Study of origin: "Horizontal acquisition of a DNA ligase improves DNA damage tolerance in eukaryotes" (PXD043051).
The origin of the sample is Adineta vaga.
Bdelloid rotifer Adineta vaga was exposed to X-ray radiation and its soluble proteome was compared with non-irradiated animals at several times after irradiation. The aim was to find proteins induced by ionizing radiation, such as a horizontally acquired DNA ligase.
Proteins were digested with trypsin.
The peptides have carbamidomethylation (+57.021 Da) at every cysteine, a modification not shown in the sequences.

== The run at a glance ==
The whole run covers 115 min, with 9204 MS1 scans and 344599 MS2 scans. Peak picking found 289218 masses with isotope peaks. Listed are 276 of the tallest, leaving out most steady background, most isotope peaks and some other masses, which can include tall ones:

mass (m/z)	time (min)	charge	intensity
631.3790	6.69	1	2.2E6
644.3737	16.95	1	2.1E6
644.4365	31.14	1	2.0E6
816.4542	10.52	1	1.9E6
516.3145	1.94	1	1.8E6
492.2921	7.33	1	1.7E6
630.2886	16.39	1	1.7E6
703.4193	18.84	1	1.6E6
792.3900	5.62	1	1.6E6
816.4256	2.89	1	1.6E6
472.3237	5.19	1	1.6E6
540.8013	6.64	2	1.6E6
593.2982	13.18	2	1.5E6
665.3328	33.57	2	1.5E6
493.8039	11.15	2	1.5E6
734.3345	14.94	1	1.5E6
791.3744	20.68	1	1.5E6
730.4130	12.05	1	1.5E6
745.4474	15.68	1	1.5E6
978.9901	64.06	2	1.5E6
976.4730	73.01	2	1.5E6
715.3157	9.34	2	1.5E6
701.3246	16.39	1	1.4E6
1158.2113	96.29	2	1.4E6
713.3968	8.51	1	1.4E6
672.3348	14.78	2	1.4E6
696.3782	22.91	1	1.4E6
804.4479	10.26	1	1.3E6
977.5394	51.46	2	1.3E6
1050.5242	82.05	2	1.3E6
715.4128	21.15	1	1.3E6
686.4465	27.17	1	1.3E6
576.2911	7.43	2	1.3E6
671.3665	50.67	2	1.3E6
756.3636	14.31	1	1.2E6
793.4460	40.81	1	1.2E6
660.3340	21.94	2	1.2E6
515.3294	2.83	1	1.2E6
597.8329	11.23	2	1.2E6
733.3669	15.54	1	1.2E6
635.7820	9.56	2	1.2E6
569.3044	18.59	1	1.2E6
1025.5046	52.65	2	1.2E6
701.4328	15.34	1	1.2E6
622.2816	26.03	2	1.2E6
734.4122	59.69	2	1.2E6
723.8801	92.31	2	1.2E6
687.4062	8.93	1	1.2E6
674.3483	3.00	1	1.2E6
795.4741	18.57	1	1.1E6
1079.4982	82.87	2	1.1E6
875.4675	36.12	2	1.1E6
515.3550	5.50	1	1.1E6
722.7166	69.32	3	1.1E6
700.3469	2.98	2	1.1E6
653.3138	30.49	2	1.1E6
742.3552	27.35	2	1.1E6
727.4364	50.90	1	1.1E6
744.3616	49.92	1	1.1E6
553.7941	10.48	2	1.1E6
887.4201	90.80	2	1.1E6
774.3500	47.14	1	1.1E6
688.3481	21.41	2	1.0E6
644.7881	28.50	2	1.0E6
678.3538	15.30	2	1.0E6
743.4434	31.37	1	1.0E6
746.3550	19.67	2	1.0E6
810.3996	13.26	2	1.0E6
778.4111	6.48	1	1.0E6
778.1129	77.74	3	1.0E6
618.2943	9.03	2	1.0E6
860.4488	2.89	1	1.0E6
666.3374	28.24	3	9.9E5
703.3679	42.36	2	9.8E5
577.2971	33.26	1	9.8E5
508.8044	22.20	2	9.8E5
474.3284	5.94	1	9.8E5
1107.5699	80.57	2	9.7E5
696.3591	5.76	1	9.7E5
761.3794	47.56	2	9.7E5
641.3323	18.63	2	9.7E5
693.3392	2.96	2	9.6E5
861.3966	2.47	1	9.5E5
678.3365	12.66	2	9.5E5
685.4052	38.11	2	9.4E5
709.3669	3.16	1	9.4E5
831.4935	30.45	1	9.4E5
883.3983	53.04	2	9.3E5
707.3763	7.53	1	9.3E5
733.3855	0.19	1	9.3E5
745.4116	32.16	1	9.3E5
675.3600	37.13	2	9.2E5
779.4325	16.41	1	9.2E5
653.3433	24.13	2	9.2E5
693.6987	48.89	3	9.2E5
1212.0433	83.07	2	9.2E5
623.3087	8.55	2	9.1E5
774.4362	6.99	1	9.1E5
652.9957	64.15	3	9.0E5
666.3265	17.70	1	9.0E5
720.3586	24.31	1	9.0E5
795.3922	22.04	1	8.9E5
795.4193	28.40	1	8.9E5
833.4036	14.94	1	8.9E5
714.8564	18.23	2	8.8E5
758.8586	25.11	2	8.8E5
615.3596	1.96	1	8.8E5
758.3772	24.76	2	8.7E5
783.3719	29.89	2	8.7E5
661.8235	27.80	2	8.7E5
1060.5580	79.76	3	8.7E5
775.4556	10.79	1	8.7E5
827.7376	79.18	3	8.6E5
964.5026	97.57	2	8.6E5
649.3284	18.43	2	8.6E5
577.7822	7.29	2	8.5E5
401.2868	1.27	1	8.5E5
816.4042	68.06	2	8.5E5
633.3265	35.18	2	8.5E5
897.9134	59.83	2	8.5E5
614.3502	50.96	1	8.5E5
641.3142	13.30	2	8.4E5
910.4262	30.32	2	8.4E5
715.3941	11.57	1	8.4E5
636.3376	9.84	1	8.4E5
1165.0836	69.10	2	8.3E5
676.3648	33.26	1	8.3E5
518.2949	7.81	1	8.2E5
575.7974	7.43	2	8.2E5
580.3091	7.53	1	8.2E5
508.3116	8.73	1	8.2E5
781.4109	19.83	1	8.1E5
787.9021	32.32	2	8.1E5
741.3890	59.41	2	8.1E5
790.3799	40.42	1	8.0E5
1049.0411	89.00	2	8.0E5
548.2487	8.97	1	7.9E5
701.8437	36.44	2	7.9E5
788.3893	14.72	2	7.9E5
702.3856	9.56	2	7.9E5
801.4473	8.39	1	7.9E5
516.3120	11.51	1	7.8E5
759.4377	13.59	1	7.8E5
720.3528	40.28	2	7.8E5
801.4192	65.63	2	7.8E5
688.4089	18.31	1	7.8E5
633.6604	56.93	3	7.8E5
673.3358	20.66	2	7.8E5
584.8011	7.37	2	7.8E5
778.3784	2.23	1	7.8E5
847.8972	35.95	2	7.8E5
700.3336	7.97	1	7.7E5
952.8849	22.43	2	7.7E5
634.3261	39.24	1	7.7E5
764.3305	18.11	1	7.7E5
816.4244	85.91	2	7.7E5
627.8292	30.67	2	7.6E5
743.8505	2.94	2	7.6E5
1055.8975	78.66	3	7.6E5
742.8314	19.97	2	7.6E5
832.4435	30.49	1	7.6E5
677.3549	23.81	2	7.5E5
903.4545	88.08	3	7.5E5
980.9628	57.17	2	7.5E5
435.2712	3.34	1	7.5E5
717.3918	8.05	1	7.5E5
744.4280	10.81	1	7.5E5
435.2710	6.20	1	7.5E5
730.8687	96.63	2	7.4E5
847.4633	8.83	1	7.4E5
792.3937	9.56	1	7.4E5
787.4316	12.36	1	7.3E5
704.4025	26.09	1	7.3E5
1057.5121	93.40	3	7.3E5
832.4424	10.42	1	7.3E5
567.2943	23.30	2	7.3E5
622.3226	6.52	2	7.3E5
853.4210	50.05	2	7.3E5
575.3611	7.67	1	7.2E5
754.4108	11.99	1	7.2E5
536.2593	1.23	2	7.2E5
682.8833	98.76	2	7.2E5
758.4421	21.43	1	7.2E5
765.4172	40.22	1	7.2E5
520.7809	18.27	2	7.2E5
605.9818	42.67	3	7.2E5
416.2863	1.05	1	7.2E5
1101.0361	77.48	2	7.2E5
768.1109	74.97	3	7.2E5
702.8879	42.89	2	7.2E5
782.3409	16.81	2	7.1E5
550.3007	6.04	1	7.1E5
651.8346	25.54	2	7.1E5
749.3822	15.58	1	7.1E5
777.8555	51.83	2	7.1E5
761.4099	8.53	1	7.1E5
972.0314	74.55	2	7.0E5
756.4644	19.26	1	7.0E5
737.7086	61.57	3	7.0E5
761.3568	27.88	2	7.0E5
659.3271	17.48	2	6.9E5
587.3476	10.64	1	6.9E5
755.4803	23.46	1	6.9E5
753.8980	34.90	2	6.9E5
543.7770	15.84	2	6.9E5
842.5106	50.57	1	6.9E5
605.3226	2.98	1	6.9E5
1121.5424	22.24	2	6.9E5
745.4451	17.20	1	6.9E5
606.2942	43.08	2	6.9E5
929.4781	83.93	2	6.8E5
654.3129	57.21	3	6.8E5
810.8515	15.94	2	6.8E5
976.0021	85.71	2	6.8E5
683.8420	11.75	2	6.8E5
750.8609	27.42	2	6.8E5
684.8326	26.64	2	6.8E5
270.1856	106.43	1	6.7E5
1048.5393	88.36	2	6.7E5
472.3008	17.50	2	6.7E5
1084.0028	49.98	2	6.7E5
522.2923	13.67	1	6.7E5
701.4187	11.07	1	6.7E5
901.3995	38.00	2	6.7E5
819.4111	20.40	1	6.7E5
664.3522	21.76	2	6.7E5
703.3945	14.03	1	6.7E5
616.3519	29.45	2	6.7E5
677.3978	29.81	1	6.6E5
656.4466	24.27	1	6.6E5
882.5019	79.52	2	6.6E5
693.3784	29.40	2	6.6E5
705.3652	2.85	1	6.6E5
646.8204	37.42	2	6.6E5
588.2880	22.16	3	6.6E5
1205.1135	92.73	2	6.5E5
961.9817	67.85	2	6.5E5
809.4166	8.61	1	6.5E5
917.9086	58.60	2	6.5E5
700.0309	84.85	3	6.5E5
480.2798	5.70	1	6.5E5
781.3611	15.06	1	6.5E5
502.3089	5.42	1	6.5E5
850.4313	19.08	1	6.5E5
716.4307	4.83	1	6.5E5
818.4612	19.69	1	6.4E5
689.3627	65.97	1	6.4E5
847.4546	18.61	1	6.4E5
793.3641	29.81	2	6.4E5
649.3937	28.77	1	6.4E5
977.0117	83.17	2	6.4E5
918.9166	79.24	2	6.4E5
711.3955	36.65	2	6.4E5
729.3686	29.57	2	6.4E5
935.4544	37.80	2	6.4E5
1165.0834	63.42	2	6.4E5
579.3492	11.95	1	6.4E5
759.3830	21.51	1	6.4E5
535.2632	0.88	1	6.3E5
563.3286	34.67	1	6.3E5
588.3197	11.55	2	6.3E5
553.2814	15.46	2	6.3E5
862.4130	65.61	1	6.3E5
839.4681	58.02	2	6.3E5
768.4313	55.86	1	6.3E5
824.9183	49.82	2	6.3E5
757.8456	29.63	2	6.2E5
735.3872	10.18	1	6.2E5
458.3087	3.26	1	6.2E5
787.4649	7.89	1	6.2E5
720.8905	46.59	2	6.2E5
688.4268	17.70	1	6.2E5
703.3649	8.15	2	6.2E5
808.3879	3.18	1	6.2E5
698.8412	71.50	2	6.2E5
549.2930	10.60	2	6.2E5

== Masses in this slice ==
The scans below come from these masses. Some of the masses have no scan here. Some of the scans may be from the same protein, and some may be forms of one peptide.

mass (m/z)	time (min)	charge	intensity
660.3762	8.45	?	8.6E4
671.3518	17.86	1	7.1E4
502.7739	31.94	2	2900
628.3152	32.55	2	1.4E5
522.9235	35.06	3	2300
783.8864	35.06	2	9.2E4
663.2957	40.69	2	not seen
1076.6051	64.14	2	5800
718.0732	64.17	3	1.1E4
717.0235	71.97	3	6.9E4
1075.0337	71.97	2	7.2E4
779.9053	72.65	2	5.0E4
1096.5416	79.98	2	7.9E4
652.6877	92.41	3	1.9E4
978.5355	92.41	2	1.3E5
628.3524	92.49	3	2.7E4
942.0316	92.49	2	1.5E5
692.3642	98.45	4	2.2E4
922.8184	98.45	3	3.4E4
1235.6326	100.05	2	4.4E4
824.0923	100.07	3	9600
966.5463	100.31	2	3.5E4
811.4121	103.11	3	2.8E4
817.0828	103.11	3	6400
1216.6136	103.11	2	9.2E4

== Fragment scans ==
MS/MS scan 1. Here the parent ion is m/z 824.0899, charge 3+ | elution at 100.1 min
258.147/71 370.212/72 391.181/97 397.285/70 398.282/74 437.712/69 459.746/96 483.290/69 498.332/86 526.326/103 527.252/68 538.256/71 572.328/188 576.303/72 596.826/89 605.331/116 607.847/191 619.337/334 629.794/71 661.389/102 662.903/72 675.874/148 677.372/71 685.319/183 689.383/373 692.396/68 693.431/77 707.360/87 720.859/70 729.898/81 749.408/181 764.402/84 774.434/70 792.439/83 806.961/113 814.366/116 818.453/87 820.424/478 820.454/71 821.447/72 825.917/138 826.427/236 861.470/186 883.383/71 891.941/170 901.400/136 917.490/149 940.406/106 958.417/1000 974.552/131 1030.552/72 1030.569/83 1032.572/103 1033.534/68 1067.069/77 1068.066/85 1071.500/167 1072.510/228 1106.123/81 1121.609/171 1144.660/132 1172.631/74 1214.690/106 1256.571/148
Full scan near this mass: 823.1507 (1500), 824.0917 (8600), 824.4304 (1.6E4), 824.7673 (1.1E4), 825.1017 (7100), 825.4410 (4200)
Likeliest peptide: LGIIEYMPLLAGQLGSEFFDEK (0.99)
Peak annotations: y2-H2O = 258.147; internal LAGQ = 370.212; y3 = 391.181; b4 = 397.285; a5 = 498.332; b5 = 526.326; y9-H2O++ = 527.252; y4 = 538.256; y5 = 685.319; b6 = 689.383; y13++ = 720.859; a7 = 792.439; y6 = 814.366; b7 = 820.424; y15++ = 825.917; y7-H2O = 883.383; y7 = 901.400; b8 = 917.490; y8-H2O = 940.406; y8 = 958.417; b9 = 1030.569; y9 = 1071.500; b11 = 1214.690; y11 = 1256.571

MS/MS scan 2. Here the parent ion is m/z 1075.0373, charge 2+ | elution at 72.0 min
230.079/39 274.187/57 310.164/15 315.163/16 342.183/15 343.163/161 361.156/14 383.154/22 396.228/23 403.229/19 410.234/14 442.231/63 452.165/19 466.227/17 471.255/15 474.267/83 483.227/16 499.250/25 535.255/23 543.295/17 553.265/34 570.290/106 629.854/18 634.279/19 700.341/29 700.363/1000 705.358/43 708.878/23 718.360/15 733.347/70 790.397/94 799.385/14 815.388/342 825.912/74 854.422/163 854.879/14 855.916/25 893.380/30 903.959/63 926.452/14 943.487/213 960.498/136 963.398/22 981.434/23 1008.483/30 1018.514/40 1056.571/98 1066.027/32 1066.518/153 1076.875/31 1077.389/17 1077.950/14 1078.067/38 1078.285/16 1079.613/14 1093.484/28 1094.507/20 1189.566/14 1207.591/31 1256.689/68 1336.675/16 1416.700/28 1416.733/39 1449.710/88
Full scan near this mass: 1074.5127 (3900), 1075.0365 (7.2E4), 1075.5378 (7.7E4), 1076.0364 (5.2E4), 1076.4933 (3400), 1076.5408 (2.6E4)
Likeliest peptide: NDLVGAYCSLLKDPEAEVR (0.99)
Peak annotations: b2 = 230.079; y2 = 274.187; a3 = 315.163; b3 = 343.163; internal CSL = 361.156; y3 = 403.229; b4 = 442.231; a5 = 471.255; y4 = 474.267; b5 = 499.250; b6-NH3 = 553.265; b6 = 570.290; y12-NH3++ = 700.341; y6 = 700.363; a7 = 705.358; b7 = 733.347; y13++ = 790.397; y7 = 815.388; y14++ = 825.912; y15++ = 854.422; b8 = 893.380; y16++ = 903.959; y8-NH3 = 926.452; y8 = 943.487; y17++ = 960.498; b9-NH3 = 963.398; y9 = 1056.571; precursor-H2O++ = 1066.027; precursor-NH3++ = 1066.518; b10 = 1093.484; b11-NH3 = 1189.566; y11 = 1256.689; y12 = 1416.700; b13 = 1449.710

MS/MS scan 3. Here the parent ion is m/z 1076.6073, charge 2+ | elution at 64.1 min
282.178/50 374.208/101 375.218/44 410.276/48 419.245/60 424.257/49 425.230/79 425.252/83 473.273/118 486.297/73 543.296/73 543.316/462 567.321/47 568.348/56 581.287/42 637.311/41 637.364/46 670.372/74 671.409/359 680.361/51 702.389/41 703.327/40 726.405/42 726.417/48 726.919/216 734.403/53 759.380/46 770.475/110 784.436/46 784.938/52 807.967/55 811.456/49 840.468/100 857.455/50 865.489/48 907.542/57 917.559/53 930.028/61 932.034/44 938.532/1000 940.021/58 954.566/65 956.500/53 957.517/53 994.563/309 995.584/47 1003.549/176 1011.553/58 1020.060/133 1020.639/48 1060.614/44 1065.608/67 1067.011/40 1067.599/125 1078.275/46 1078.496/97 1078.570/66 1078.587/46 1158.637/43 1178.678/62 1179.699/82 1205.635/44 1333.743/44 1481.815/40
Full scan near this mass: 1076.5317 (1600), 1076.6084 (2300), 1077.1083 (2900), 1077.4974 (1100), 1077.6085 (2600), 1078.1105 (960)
Likeliest peptide: IYPVLDSSVLASHVKPALDK (0.99)
Peak annotations: b3 = 374.208; y3 = 375.218; internal KPAL = 410.276; b4 = 473.273; y5 = 543.316; b5-H2O = 568.348; y6 = 671.409; y14++ = 726.417; y7 = 770.475; y16++ = 840.468; b8-H2O = 857.455; y8 = 907.542; y18-NH3++ = 930.028; y18++ = 938.532; b9-H2O = 956.500; y9 = 994.563; b19++ = 1003.549; y19-NH3++ = 1011.553; y19++ = 1020.060; y10 = 1065.608; precursor-H2O++ = 1067.599; b11 = 1158.637; y11 = 1178.678; b14 = 1481.815

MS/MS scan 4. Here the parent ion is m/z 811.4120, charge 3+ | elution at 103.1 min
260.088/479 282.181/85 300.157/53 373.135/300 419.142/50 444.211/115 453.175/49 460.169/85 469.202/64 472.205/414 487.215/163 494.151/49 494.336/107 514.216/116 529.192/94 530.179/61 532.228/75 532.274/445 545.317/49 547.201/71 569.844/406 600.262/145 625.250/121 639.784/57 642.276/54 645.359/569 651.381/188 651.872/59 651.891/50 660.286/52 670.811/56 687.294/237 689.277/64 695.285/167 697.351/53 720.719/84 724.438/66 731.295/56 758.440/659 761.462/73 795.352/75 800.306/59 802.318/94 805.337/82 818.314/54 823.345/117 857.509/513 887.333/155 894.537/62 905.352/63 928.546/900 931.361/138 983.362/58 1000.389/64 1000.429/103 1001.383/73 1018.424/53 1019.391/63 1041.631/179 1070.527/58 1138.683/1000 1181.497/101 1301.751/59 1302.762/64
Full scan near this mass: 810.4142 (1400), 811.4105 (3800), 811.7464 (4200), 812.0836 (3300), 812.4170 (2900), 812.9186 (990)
Likeliest peptide: (+42.01)-ASGDVQSDESLYPIAVLIDELR (0.99)
Peak annotations: internal SGD = 260.088; internal PIA = 282.181; b4 = 373.135; internal SDES = 419.142; a5 = 444.211; internal QSDE = 460.169; b5 = 472.205; internal PIAVL = 494.336; y4 = 532.274; y10++ = 569.844; b6 = 600.262; y5 = 645.359; y11++ = 651.381; b7 = 687.294; y6 = 758.440; b8 = 802.318; y7 = 857.509; y8 = 928.546; b9 = 931.361; b10-H2O = 1000.389; y9 = 1041.631; y10 = 1138.683; y11 = 1301.751; y11 iso1 = 1302.762

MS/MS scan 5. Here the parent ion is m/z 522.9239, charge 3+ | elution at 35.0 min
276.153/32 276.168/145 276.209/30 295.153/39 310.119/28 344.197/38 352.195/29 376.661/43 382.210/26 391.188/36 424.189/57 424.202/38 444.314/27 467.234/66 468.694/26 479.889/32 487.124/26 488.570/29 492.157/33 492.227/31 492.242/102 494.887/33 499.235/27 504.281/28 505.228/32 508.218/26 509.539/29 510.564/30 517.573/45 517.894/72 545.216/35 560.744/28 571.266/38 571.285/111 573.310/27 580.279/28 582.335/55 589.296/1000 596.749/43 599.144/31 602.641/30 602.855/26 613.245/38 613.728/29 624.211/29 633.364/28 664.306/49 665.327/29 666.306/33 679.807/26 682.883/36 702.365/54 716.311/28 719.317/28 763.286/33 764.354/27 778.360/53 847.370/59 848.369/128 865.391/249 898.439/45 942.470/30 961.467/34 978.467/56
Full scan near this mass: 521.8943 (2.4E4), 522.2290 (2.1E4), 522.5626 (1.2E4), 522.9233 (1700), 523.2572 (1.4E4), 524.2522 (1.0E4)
Likeliest peptide: LKDFCNSLPTDTR (0.99)
Peak annotations: y2 = 276.168; y5++ = 295.153; y3 = 391.188; b7-H2O++ = 424.189; y4 = 492.242; b4 = 504.281; y5-H2O = 571.285; b10-NH3++ = 580.279; y5 = 589.296; b5 = 664.306; y6 = 702.365; b6 = 778.360; b7-H2O = 847.370; b7-NH3 = 848.369; b7 = 865.391; b8 = 978.467

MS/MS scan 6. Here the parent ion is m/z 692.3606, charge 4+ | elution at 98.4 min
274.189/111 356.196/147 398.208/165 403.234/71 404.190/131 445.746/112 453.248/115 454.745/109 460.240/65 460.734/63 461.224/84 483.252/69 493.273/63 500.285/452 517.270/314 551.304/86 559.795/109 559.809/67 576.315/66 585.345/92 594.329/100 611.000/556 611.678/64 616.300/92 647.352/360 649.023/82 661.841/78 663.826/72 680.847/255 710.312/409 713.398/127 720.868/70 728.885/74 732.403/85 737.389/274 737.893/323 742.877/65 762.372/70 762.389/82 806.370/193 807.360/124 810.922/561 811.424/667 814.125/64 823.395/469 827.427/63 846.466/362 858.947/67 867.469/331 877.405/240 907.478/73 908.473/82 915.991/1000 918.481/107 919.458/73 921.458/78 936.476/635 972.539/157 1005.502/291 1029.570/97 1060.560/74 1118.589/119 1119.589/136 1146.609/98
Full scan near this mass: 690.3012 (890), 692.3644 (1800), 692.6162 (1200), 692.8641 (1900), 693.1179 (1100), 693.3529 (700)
Likeliest peptide: DNTLEHLLPLFLNQLKDDFPEVR (0.90)
Peak annotations: y2 = 274.189; internal LNQ = 356.196; y3 = 403.234; y4-NH3 = 483.252; y4 = 500.285; b9++ = 517.270; y9++ = 559.795; internal PLFLN = 585.345; y15+++ = 611.000; y5 = 647.352; y11++ = 680.847; b6 = 710.312; internal PLFLNQ = 713.398; y12-NH3++ = 728.885; y12++ = 737.389; y12++ iso1 = 737.893; y6 = 762.372; b7-NH3 = 806.370; y13++ = 810.922; y13++ iso1 = 811.424; b7 = 823.395; y21+++ = 846.466; y14-NH3++ = 858.947; y14++ = 867.469; y7 = 877.405; y15-NH3++ = 907.478; y15++ = 915.991; b8-H2O = 918.481; b8-NH3 = 919.458; b8 = 936.476; y16++ = 972.539; y8 = 1005.502; b18++ = 1060.560; y9 = 1118.589; y9 iso1 = 1119.589; b10 = 1146.609

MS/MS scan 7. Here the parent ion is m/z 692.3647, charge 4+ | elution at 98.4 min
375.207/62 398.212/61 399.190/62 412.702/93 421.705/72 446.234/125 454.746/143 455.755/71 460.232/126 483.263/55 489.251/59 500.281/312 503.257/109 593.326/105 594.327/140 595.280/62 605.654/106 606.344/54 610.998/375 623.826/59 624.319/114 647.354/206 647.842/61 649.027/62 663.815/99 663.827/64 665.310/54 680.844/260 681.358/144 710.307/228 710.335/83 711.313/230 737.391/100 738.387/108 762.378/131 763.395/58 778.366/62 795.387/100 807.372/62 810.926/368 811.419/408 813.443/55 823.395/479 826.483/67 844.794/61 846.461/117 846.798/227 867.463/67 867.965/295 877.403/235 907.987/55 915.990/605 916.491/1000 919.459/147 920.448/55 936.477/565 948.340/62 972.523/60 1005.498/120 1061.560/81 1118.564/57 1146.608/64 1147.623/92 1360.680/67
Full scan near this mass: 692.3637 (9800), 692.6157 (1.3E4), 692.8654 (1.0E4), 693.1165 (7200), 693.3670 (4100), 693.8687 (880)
The same precursor as scan 6 and at about the same time. The peaks in common include scan 6's y11++, y12++, y13++, y14++, y15++, y15+++, y16++ and y21+++.
Likeliest peptide: DNTLEHLLPLFLNQLKDDFPEVR (0.99)
Peak annotations: b8-NH3++ = 460.232; y4-NH3 = 483.263; y4 = 500.281; y8++ = 503.257; y15+++ = 610.998; y10++ = 623.826; y5 = 647.354; y11++ = 680.844; b6 = 710.307; y12++ = 737.391; y6 = 762.378; y13++ = 810.926; b7 = 823.395; y21+++ = 846.461; y21+++ iso1 = 846.798; y14++ = 867.463; y7 = 877.403; y15++ = 915.990; y15++ iso1 = 916.491; b8-NH3 = 919.459; b8 = 936.477; y16++ = 972.523; y8 = 1005.498; y9 = 1118.564; b10 = 1146.608; y11 = 1360.680

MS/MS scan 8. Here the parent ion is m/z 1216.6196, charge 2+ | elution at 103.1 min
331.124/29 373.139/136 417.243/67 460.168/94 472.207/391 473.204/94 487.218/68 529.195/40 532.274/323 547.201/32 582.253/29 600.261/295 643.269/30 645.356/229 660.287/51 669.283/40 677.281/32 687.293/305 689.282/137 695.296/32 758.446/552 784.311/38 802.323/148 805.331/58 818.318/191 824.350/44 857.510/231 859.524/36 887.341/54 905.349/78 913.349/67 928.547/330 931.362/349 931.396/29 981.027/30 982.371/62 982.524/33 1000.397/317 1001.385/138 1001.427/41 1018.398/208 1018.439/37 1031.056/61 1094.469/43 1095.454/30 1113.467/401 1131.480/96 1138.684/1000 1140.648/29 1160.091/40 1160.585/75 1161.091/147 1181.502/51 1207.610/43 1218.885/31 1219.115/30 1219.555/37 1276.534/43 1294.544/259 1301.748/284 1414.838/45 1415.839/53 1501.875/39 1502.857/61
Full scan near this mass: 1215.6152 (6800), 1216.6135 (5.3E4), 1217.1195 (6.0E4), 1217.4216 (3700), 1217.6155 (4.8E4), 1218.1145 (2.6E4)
The same neutral mass as scan 4, at another charge and at about the same time. Recurring here: scan 4's b9, y4, y5, y6, y7, y8, y10 and y11.
Likeliest peptide: (+42.01)-ASGDVQSDESLYPIAVLIDELR (0.99)
Peak annotations: internal QSD = 331.124; b4 = 373.139; y3 = 417.243; internal QSDE = 460.168; b5 = 472.207; y4 = 532.274; b6-H2O = 582.253; b6 = 600.261; y5 = 645.356; b7-H2O = 669.283; b7 = 687.293; y6 = 758.446; b8-H2O = 784.311; b8 = 802.323; y7 = 857.510; b9-H2O = 913.349; y8 = 928.547; b9 = 931.362; y17++ = 981.027; b10-H2O = 1000.397; b10 = 1018.398; b11-H2O = 1113.467; b11 = 1131.480; y10 = 1138.684; y21++ = 1160.091; y21++ iso1 = 1160.585; y21++ iso2 = 1161.091; precursor-H2O++ = 1207.610; b12-H2O = 1276.534; b12 = 1294.544; y11 = 1301.748; y12 = 1414.838; y12 iso1 = 1415.839; y13 = 1501.875

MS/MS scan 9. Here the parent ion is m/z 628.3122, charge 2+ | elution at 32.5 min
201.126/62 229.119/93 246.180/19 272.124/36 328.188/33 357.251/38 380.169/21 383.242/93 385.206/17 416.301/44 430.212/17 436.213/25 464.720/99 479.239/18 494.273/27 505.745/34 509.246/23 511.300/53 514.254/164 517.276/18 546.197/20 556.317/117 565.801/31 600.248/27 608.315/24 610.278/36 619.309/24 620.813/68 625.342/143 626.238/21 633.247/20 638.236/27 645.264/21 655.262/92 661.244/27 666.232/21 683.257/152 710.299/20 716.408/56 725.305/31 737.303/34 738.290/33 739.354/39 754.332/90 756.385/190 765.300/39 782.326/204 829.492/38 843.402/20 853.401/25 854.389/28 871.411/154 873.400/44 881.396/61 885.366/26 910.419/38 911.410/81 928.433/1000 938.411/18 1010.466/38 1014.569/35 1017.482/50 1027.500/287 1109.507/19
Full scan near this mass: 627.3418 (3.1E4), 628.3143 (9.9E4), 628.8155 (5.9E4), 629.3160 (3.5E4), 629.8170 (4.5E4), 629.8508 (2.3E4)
Likeliest peptide: DLVGDMNQHVK (0.99)
Peak annotations: a2 = 201.126; b2 = 229.119; y2 = 246.180; internal VGD = 272.124; b3 = 328.188; internal NQH = 380.169; y3 = 383.242; b4 = 385.206; y7++ = 436.213; y8++ = 464.720; internal NQHV = 479.239; y4-NH3 = 494.273; y9-NH3++ = 505.745; y4 = 511.300; y9++ = 514.254; y5-NH3 = 608.315; precursor-H2O++ = 619.309; y5 = 625.342; y6-NH3 = 739.354; y6 = 756.385; y7-H2O = 853.401; y7-NH3 = 854.389; y7 = 871.411; y8-H2O = 910.419; y8-NH3 = 911.410; y8 = 928.433; y9-NH3 = 1010.466; y9 = 1027.500; b10 = 1109.507

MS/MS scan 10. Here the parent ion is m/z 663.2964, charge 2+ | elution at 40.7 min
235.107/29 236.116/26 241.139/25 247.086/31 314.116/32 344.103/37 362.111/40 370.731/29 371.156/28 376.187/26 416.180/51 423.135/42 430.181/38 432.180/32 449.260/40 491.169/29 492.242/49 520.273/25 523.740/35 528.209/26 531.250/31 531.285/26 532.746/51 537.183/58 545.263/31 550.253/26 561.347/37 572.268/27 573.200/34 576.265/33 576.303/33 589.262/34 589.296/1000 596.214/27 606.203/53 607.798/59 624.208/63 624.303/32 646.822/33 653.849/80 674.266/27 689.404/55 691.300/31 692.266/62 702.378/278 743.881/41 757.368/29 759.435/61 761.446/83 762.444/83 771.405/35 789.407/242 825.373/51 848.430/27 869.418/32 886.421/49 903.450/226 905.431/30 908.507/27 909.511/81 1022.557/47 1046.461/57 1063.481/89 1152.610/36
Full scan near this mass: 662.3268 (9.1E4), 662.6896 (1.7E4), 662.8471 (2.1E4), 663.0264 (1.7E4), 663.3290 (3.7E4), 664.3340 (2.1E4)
Against scan 5, the neutral mass is about 241.17 Da lighter. Shared peaks include that scan's y4, y5 and y6. Moved by the same mass: scan 5's b5 to 423.135 (b3 here), b6 to 537.183 (b4 here), b7 to 624.208 (b5 here).
Likeliest peptide: DFCNSLPTDTR (0.99)
Peak annotations: a2 = 235.107; internal CNS-H2O = 344.103; internal CNS = 362.111; b3 = 423.135; y4 = 492.242; y9-NH3++ = 523.740; b4 = 537.183; y5-NH3 = 572.268; y5 = 589.296; a5 = 596.214; b5-H2O = 606.203; b5 = 624.208; y6 = 702.378; y7-H2O = 771.405; y7 = 789.407; y8-NH3 = 886.421; y8 = 903.450; y9-NH3 = 1046.461; y9 = 1063.481

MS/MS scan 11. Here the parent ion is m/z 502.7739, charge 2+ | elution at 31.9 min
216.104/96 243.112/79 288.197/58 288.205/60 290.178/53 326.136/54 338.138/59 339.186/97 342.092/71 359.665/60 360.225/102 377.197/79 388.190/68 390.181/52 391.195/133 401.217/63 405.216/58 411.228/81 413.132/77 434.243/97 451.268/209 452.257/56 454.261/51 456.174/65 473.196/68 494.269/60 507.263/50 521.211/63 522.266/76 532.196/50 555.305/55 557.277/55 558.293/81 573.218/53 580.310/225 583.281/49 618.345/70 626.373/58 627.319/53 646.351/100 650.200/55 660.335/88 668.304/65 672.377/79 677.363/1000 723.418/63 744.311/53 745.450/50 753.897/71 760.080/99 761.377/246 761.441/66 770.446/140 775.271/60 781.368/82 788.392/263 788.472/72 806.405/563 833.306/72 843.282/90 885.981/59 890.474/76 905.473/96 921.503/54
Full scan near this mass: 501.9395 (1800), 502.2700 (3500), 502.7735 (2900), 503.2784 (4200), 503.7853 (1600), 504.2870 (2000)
Likeliest peptide: VVEPEYLR (0.98)
Peak annotations: y2 = 288.205; y5++ = 339.186; y3-NH3 = 434.243; y3 = 451.268; y4 = 580.310; y5-NH3 = 660.335; y5 = 677.363; y6-H2O = 788.392; y6 = 806.405; y7 = 905.473

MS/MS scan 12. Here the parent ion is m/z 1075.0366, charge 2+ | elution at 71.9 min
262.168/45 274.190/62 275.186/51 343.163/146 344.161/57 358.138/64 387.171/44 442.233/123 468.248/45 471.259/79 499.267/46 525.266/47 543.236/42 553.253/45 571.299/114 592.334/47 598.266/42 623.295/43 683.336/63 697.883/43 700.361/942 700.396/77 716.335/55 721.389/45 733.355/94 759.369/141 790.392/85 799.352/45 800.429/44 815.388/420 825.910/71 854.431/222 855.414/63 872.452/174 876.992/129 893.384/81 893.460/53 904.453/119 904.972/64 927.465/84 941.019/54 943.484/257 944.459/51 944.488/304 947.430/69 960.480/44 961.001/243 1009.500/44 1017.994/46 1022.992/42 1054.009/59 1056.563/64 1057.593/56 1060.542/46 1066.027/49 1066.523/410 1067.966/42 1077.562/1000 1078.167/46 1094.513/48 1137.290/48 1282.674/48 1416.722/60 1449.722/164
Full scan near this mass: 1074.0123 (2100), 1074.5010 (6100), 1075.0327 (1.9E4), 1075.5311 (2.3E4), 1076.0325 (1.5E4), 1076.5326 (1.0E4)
The same precursor as scan 2 and at about the same time. Shared peaks include scan 2's y7, y8, y9, y12, y13++, y14++, y15++ and y17++.
Likeliest peptide: NDLVGAYCSLLKDPEAEVR (0.99)
Peak annotations: y2 = 274.190; b3 = 343.163; b4 = 442.233; b6-NH3 = 553.253; y6-NH3 = 683.336; y6 = 700.361; b7-NH3 = 716.335; b7 = 733.355; y13++ = 790.392; y7 = 815.388; y14++ = 825.910; y15++ = 854.431; b8 = 893.384; y8 = 943.484; y8 iso1 = 944.488; y17++ = 960.480; y18-NH3++ = 1009.500; y18++ = 1017.994; y9 = 1056.563; precursor-H2O++ = 1066.027; precursor-NH3++ = 1066.523; y12 = 1416.722; b13 = 1449.722

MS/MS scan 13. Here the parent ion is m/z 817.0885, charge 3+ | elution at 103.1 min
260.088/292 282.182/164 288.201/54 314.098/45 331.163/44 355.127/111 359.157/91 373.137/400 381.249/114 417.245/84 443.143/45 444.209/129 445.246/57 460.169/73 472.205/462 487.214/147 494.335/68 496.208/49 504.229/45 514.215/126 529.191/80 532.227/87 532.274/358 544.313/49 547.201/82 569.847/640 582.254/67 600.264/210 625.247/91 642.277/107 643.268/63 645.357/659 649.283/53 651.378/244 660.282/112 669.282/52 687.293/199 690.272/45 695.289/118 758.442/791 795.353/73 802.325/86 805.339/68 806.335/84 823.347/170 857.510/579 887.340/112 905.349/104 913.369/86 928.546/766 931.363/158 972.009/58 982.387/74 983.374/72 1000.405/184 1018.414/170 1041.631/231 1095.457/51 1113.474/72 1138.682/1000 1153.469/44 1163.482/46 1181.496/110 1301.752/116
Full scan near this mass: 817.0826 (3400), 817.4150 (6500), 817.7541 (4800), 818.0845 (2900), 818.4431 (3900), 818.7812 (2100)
Likeliest peptide: ASSDVQSDENLYPIAVLIDELR at M+2 (0.85); else something else (0.15)
Peak annotations: internal PIA = 282.182; y2 = 288.201; internal PIAV = 381.249; y3 = 417.245; internal YPIA = 445.246; internal QSDE = 460.169; internal DENL = 472.205; internal PIAVL = 494.335; y4 = 532.274; y10++ = 569.847; y5 = 645.357; y11++ = 651.378; y6 = 758.442; y7 = 857.510; y8 = 928.546; y9 = 1041.631; y10 = 1138.682; y11 = 1301.752

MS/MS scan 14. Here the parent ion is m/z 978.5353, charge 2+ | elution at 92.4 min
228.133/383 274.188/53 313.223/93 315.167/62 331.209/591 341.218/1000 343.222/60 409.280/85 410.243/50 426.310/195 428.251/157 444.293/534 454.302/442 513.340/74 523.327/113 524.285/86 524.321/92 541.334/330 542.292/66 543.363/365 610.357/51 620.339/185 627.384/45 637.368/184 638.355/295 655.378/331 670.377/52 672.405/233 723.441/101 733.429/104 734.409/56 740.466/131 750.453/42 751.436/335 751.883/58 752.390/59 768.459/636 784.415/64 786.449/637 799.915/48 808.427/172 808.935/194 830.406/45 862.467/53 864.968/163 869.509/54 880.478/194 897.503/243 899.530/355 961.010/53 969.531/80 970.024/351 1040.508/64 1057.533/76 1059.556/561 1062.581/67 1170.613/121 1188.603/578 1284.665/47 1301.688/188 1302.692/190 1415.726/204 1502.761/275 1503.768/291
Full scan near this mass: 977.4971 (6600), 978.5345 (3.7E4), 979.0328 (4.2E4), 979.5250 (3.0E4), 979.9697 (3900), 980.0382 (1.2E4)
Likeliest peptide: LNIISNLECINEVIGVR (0.99)
Peak annotations: b2 = 228.133; y2 = 274.188; a3 = 313.223; internal ISN = 315.167; y3 = 331.209; b3 = 341.218; a4 = 426.310; internal NIIS = 428.251; y4 = 444.293; b4 = 454.302; a5 = 513.340; b5-H2O = 523.327; b5 = 541.334; y5 = 543.363; a6 = 627.384; b6-H2O = 637.368; b6-NH3 = 638.355; b6 = 655.378; y6 = 672.405; a7 = 740.466; b7-H2O = 750.453; b7-NH3 = 751.436; y13++ = 751.883; y13++ iso1 = 752.390; b7 = 768.459; y7 = 786.449; y14-NH3++ = 799.915; y14++ = 808.427; y14++ iso1 = 808.935; y15++ = 864.968; a8 = 869.509; b8-NH3 = 880.478; b8 = 897.503; y8 = 899.530; precursor-H2O++ = 969.531; precursor-NH3++ = 970.024; b9-NH3 = 1040.508; b9 = 1057.533; y9 = 1059.556; b10 = 1170.613; y10 = 1188.603; b11 = 1284.665; y11 = 1301.688; y11 iso1 = 1302.692; y12 = 1415.726; y13 = 1502.761; y13 iso1 = 1503.768

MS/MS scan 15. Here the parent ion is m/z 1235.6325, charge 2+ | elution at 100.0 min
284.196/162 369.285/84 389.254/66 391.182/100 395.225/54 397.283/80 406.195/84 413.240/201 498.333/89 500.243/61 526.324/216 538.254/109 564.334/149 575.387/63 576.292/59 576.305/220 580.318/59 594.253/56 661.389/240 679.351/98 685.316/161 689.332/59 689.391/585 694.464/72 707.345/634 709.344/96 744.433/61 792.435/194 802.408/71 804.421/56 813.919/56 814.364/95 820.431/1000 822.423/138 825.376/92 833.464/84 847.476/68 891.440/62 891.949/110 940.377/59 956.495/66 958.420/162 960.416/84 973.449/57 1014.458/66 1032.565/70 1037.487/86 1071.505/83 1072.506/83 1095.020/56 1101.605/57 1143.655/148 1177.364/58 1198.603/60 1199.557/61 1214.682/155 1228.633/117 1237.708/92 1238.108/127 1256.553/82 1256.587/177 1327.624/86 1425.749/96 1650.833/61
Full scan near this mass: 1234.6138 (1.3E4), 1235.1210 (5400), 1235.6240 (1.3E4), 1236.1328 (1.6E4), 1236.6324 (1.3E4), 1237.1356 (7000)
The same neutral mass as scan 1, at another charge and at about the same time. Recurring here: that scan's b11, y3, y4, y5, y6, y8, y9 and y11.
Likeliest peptide: LGIIEYMPLLAGQLGSEFFDEK (0.99)
Peak annotations: b3 = 284.196; a4 = 369.285; y3 = 391.182; b4 = 397.283; internal IEY = 406.195; internal GIIE = 413.240; a5 = 498.333; b5 = 526.324; y4 = 538.254; y5 = 685.316; b6 = 689.391; a7 = 792.435; b7-H2O = 802.408; y6 = 814.364; b7 = 820.431; y16++ = 891.440; y16++ iso1 = 891.949; y8 = 958.420; y18++ = 1037.487; y9 = 1071.505; y9 iso1 = 1072.506; b10 = 1143.655; y10 = 1199.557; b11 = 1214.682; y11 = 1256.587; y12 = 1327.624; y15 = 1650.833

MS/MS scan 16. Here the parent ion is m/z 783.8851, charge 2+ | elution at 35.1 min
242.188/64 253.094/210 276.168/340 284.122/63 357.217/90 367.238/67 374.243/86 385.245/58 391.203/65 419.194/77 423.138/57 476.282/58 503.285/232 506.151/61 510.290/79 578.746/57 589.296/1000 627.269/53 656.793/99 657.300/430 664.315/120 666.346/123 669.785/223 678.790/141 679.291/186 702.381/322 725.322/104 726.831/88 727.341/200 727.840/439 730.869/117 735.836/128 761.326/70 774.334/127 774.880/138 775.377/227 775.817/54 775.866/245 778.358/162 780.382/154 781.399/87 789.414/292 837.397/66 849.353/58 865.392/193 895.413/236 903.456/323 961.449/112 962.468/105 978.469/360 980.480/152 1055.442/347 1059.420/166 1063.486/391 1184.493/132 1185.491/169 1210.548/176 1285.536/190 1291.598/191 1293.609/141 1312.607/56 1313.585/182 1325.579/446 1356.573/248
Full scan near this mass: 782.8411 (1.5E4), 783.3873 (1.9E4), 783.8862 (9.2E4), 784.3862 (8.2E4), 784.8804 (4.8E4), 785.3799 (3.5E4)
The same neutral mass as scan 5, in a different charge state and at about the same time. The peaks in common include scan 5's b5, b6, b7, b8, y2, y5 and y6.
Likeliest peptide: LKDFCNSLPTDTR (0.99)
Peak annotations: b2 = 242.188; y2 = 276.168; b3 = 357.217; internal DFC = 423.138; y5 = 589.296; b5 = 664.315; y6 = 702.381; y12++ = 727.341; b6-NH3 = 761.326; precursor-H2O++ = 774.880; precursor-NH3++ = 775.377; b6 = 778.358; y7 = 789.414; a7 = 837.397; b7 = 865.392; y8 = 903.456; b8-NH3 = 961.449; b8 = 978.469; y9 = 1063.486; y10 = 1210.548; b11 = 1291.598; y11 = 1325.579
Likely co-fragmented peptide: VIATECDNYENLK, charge 2, m/z 784.87; its peaks: y3 = 374.243; b4 = 385.245; y4 = 503.285; y5 = 666.346; y7 = 895.413; y9 = 1184.493; y10 = 1285.536; y11 = 1356.573

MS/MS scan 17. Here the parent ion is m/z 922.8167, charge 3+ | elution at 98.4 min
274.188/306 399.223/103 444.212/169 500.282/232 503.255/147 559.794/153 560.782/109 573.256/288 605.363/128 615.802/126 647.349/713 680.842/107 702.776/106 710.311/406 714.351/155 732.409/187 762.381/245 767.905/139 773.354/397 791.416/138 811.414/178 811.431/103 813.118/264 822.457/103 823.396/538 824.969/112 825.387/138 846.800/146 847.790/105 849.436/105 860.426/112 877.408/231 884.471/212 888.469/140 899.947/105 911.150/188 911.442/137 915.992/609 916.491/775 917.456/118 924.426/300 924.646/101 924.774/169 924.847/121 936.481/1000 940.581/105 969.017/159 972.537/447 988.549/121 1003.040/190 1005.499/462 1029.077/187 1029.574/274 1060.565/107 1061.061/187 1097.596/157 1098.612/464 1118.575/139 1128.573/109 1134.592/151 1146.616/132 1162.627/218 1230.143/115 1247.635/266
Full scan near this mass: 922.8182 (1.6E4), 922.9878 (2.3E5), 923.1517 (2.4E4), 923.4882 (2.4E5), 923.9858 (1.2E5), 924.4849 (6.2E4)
The same neutral mass as scan 7, at another charge and at about the same time. The peaks in common include scan 7's y6, y7, y8, y8++, y9, y11++, y15++ and y16++.
Likeliest peptide: DNTLEHLLPLFLNQLKDDFPEVR (0.99)
Peak annotations: y2 = 274.188; b4 = 444.212; y4 = 500.282; y8++ = 503.255; y9++ = 559.794; b5 = 573.256; y5 = 647.349; y11++ = 680.842; b6 = 710.311; y6 = 762.381; b7 = 823.396; y7 = 877.408; y15++ = 915.992; y15++ iso1 = 916.491; b8 = 936.481; y16++ = 972.537; b17++ = 1003.040; y8 = 1005.499; y17++ = 1029.077; y17++ iso1 = 1029.574; b18++ = 1060.565; b18++ iso1 = 1061.061; y18++ = 1097.596; y9 = 1118.575; b10 = 1146.616

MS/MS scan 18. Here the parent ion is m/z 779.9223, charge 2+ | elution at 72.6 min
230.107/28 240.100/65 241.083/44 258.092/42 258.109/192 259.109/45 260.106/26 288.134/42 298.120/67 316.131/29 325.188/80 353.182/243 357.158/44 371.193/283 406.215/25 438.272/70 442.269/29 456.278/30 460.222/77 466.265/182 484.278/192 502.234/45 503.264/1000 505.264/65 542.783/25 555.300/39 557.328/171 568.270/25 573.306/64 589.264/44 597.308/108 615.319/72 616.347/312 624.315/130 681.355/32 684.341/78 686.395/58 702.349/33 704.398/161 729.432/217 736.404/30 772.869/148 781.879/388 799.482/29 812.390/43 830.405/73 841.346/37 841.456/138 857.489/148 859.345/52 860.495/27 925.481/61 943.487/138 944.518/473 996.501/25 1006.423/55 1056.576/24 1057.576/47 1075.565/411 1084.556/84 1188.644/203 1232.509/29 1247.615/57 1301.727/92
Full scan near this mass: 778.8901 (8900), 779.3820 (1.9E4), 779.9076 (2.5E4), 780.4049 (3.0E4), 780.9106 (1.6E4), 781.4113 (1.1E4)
Likeliest peptide: EQIIMSQILPCVK (0.99)
Peak annotations: b2-H2O = 240.100; b2-NH3 = 241.083; internal PC = 258.092; b2 = 258.109; internal CV = 260.106; b3-H2O = 353.182; internal PCV = 357.158; b3 = 371.193; y3 = 406.215; internal SQIL = 442.269; a4 = 456.278; internal IMSQ = 460.222; b4-H2O = 466.265; b4 = 484.278; y4 = 503.264; b5-H2O = 597.308; b5 = 615.319; y5 = 616.347; b6-H2O = 684.341; b6 = 702.349; y6 = 729.432; b7-H2O = 812.390; b7 = 830.405; y7 = 857.489; b8-H2O = 925.481; b8 = 943.487; y8 = 944.518; b9 = 1056.576; y9 = 1075.565; y10 = 1188.644; y11 = 1301.727

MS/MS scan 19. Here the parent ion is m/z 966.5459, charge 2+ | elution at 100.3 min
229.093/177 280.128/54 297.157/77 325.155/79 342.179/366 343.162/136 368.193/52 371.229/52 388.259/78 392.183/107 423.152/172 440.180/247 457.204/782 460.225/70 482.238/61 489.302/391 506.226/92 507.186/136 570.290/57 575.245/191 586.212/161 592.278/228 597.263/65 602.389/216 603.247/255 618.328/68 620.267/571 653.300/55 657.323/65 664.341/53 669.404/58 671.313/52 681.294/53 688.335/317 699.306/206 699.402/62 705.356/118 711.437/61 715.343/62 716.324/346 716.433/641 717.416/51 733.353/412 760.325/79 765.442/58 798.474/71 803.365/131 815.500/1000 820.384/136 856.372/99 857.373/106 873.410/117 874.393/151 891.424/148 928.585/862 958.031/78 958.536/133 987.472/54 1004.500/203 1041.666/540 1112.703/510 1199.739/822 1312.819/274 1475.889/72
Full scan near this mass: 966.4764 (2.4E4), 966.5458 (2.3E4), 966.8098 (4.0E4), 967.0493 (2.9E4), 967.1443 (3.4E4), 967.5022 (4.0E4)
Likeliest peptide: NNLDYLSAILVNLTQLK (0.99)
Peak annotations: b2 = 229.093; b3-NH3 = 325.155; b3 = 342.179; internal NLD = 343.162; y3-NH3 = 371.229; y3 = 388.259; internal LDY = 392.183; b4-NH3 = 440.180; b4 = 457.204; y4 = 489.302; internal NLDY = 506.226; a5 = 592.278; y5 = 602.389; b5-NH3 = 603.247; b5 = 620.267; y6-NH3 = 699.402; a6 = 705.356; b6-H2O = 715.343; b6-NH3 = 716.324; y6 = 716.433; b6 = 733.353; y7-NH3 = 798.474; b7-NH3 = 803.365; y7 = 815.500; b7 = 820.384; b8-H2O = 873.410; b8-NH3 = 874.393; b8 = 891.424; y8 = 928.585; precursor-NH3++ = 958.031; precursor-NH3++ iso1 = 958.536; b9-NH3 = 987.472; b9 = 1004.500; y9 = 1041.666; y10 = 1112.703; y11 = 1199.739; y12 = 1312.819; y13 = 1475.889

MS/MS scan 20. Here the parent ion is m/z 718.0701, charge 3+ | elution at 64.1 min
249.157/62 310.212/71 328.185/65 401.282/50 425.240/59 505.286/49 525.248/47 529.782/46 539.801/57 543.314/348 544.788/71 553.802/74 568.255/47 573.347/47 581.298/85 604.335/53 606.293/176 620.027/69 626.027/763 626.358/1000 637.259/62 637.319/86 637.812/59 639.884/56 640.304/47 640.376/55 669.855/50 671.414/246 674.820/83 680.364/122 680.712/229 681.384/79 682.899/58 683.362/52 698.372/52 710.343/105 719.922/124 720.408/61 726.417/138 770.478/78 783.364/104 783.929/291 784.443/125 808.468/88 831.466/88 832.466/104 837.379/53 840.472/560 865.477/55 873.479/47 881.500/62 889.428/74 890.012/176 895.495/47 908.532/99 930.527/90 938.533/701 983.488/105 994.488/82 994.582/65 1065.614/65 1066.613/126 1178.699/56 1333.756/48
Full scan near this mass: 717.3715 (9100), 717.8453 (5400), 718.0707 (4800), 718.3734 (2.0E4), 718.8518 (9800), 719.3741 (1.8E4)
The same neutral mass as scan 3, in a different charge state and at about the same time. Shared peaks include scan 3's y6, y7, y9, y10, y11, y14++, y16++ and y18++.
Likeliest peptide: IYPVLDSSVLASHVKPALDK (0.99)
Peak annotations: a2 = 249.157; internal PVL = 310.212; internal VLD = 328.185; internal PVLD = 425.240; y5 = 543.314; y18+++ = 626.027; y18+++ iso1 = 626.358; y6 = 671.414; y13++ = 682.899; y14++ = 726.417; y7 = 770.478; y15++ = 783.929; y16-H2O++ = 831.466; y16++ = 840.472; y17-NH3++ = 881.500; y17++ = 890.012; y18++ = 938.533; y9 = 994.582; y10 = 1065.614; y11 = 1178.699

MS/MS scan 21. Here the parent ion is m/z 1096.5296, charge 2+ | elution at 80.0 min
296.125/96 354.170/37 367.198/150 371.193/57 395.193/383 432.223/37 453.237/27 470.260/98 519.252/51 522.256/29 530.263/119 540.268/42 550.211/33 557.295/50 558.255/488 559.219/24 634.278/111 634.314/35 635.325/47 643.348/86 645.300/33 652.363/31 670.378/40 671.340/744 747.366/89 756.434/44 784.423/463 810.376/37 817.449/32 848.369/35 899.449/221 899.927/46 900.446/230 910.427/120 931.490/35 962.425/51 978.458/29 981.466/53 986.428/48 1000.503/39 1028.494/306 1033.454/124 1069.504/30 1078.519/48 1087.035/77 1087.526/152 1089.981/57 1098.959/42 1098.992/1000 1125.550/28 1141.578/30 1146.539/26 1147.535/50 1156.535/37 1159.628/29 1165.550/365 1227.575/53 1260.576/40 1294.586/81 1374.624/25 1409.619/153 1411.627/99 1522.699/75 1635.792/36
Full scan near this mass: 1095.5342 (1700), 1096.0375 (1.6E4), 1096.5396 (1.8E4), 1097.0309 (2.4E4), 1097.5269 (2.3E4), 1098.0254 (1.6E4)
Likeliest peptide: QELVTLFTNLANDEQDSVR (0.90)
Peak annotations: b3-NH3 = 354.170; b3 = 371.193; b4-NH3 = 453.237; b4 = 470.260; y7 = 848.369; y8 = 962.425; y9 = 1033.454; precursor-H2O++ = 1087.526; y10 = 1146.539; b10 = 1159.628; y11 = 1260.576

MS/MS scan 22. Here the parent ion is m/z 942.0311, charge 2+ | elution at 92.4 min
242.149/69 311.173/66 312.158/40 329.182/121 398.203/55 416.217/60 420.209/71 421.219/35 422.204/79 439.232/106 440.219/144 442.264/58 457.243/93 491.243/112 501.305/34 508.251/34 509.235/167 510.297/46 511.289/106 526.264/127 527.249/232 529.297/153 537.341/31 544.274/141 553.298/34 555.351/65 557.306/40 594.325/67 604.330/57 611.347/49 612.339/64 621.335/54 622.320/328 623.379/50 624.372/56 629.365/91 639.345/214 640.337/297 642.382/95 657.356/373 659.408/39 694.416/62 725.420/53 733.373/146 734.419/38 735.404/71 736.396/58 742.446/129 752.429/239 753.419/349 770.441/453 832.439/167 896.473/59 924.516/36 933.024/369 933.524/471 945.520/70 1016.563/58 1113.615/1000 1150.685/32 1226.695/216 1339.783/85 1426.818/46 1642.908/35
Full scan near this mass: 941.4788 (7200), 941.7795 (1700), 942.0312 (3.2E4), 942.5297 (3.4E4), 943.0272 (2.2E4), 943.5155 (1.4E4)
Likeliest peptide: QLSQSLLPAIVELASDAK (0.99)
Peak annotations: b2 = 242.149; b3-H2O = 311.173; b3-NH3 = 312.158; b3 = 329.182; internal LSQS = 416.217; y4 = 420.209; b4-H2O = 439.232; b4-NH3 = 440.219; internal QSLL = 442.264; b4 = 457.243; y5 = 491.243; b5-H2O = 526.264; b5-NH3 = 527.249; b5 = 544.274; y11++ = 557.306; y6 = 604.330; internal PAIVEL = 623.379; a6 = 629.365; b6-H2O = 639.345; b6-NH3 = 640.337; b6 = 657.356; y7 = 733.373; a7 = 742.446; b7-H2O = 752.429; b7-NH3 = 753.419; b7 = 770.441; y8 = 832.439; precursor-H2O++ = 933.024; precursor-NH3++ = 933.524; y9 = 945.520; y10 = 1016.563; y11 = 1113.615; b11 = 1150.685; y12 = 1226.695; y13 = 1339.783; y14 = 1426.818

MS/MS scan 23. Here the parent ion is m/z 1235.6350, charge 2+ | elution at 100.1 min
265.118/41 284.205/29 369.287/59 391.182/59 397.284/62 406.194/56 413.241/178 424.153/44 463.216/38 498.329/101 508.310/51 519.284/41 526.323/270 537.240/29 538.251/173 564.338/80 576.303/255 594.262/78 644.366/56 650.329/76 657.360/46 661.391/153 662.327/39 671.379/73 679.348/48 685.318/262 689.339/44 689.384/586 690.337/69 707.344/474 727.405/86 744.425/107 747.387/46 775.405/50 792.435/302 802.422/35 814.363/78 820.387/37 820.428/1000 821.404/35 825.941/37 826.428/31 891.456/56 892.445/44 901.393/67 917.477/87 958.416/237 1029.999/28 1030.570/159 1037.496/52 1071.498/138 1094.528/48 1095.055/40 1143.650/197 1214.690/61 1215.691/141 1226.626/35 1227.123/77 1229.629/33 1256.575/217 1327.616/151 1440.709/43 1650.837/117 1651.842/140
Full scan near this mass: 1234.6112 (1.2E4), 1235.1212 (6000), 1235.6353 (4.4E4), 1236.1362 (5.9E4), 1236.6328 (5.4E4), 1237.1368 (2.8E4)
The same precursor as scan 15 and at about the same time. Shared peaks include scan 15's y5, y6, y8, y9, y11, y12, y15 and y18++.
Likeliest peptide: LGIIEYMPLLAGQLGSEFFDEK (0.99)
Peak annotations: a4 = 369.287; y3 = 391.182; b4 = 397.284; internal GIIE = 413.241; internal EYM = 424.153; a5 = 498.329; b5-H2O = 508.310; internal IIEY = 519.284; b5 = 526.323; internal IEYM = 537.240; y4 = 538.251; a6 = 661.391; b6-H2O = 671.379; y5 = 685.318; b6 = 689.384; a7 = 792.435; b7-H2O = 802.422; y6 = 814.363; b7 = 820.428; y7 = 901.393; b8 = 917.477; y8 = 958.416; b9 = 1030.570; y18++ = 1037.496; y9 = 1071.498; b10 = 1143.650; b11 = 1214.690; precursor-H2O++ = 1226.626; precursor-NH3++ = 1227.123; y11 = 1256.575; y12 = 1327.616; y13 = 1440.709; y15 = 1650.837; y15 iso1 = 1651.842

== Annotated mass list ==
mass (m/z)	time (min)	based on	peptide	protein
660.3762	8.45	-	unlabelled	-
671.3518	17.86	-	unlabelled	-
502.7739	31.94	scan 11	VVEPEYLR	a variant or close relative of Protein HGH1 homolog (A0A815UZP4)
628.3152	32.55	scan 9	DLVGDMNQHVK	a variant or close relative of Protein HGH1 homolog (A0A815UZP4)
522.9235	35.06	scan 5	LKDFCNSLPTDTR	a variant or close relative of Protein HGH1 homolog (A0A815UZP4)
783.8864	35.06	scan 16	LKDFCNSLPTDTR	a variant or close relative of Protein HGH1 homolog (A0A815UZP4)
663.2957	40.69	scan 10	DFCNSLPTDTR	a variant or close relative of Protein HGH1 homolog (A0A815UZP4)
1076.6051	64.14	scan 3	IYPVLDSSVLASHVKPALDK	a variant or close relative of Protein HGH1 homolog (A0A815UZP4)
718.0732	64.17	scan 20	IYPVLDSSVLASHVKPALDK	a variant or close relative of Protein HGH1 homolog (A0A815UZP4)
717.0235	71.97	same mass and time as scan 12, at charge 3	NDLVGAYCSLLKDPEAEVR	a variant or close relative of Protein HGH1 homolog (A0A815UZP4)
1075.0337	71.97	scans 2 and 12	NDLVGAYCSLLKDPEAEVR	a variant or close relative of Protein HGH1 homolog (A0A815UZP4)
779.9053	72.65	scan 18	EQIIMSQILPCVK	a variant or close relative of Protein HGH1 homolog (A0A815UZP4)
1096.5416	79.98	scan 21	QELVTLFTNLANDEQDSVR	a variant or close relative of Protein HGH1 homolog (A0A815UZP4)
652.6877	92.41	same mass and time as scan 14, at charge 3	LNIISNLECINEVIGVR	a variant or close relative of Protein HGH1 homolog (A0A815UZP4)
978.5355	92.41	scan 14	LNIISNLECINEVIGVR	a variant or close relative of Protein HGH1 homolog (A0A815UZP4)
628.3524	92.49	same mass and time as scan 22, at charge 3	QLSQSLLPAIVELASDAK	a variant or close relative of Protein HGH1 homolog (A0A815UZP4)
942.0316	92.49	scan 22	QLSQSLLPAIVELASDAK	a variant or close relative of Protein HGH1 homolog (A0A815UZP4)
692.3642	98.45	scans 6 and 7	DNTLEHLLPLFLNQLKDDFPEVR	a variant or close relative of Protein HGH1 homolog (A0A815UZP4)
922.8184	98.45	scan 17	DNTLEHLLPLFLNQLKDDFPEVR	a variant or close relative of Protein HGH1 homolog (A0A815UZP4)
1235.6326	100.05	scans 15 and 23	LGIIEYMPLLAGQLGSEFFDEK	a variant or close relative of Protein HGH1 homolog (A0A815UZP4)
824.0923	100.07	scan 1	LGIIEYMPLLAGQLGSEFFDEK	a variant or close relative of Protein HGH1 homolog (A0A815UZP4)
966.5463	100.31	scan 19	NNLDYLSAILVNLTQLK	a variant or close relative of Protein HGH1 homolog (A0A815UZP4)
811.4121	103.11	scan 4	(+42.01)-ASGDVQSDESLYPIAVLIDELR	a variant or close relative of Protein HGH1 homolog (A0A815UZP4)
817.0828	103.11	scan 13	ASSDVQSDENLYPIAVLIDELR at M+2	a variant or close relative of Protein HGH1 homolog (A0A815UZP4)
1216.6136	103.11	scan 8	(+42.01)-ASGDVQSDESLYPIAVLIDELR	a variant or close relative of Protein HGH1 homolog (A0A815UZP4)

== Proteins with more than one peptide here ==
- Scans 1, 2, 3, 4, 5, 6, 7, 8, 9, 10, 11, 12, 13, 14, 15, 16, 17, 18, 19, 20, 21, 22 and 23: 15 peptides of Protein HGH1 homolog (BJG266_LOCUS28653, A0A815UZP4, Adineta steineri) or of its close relatives.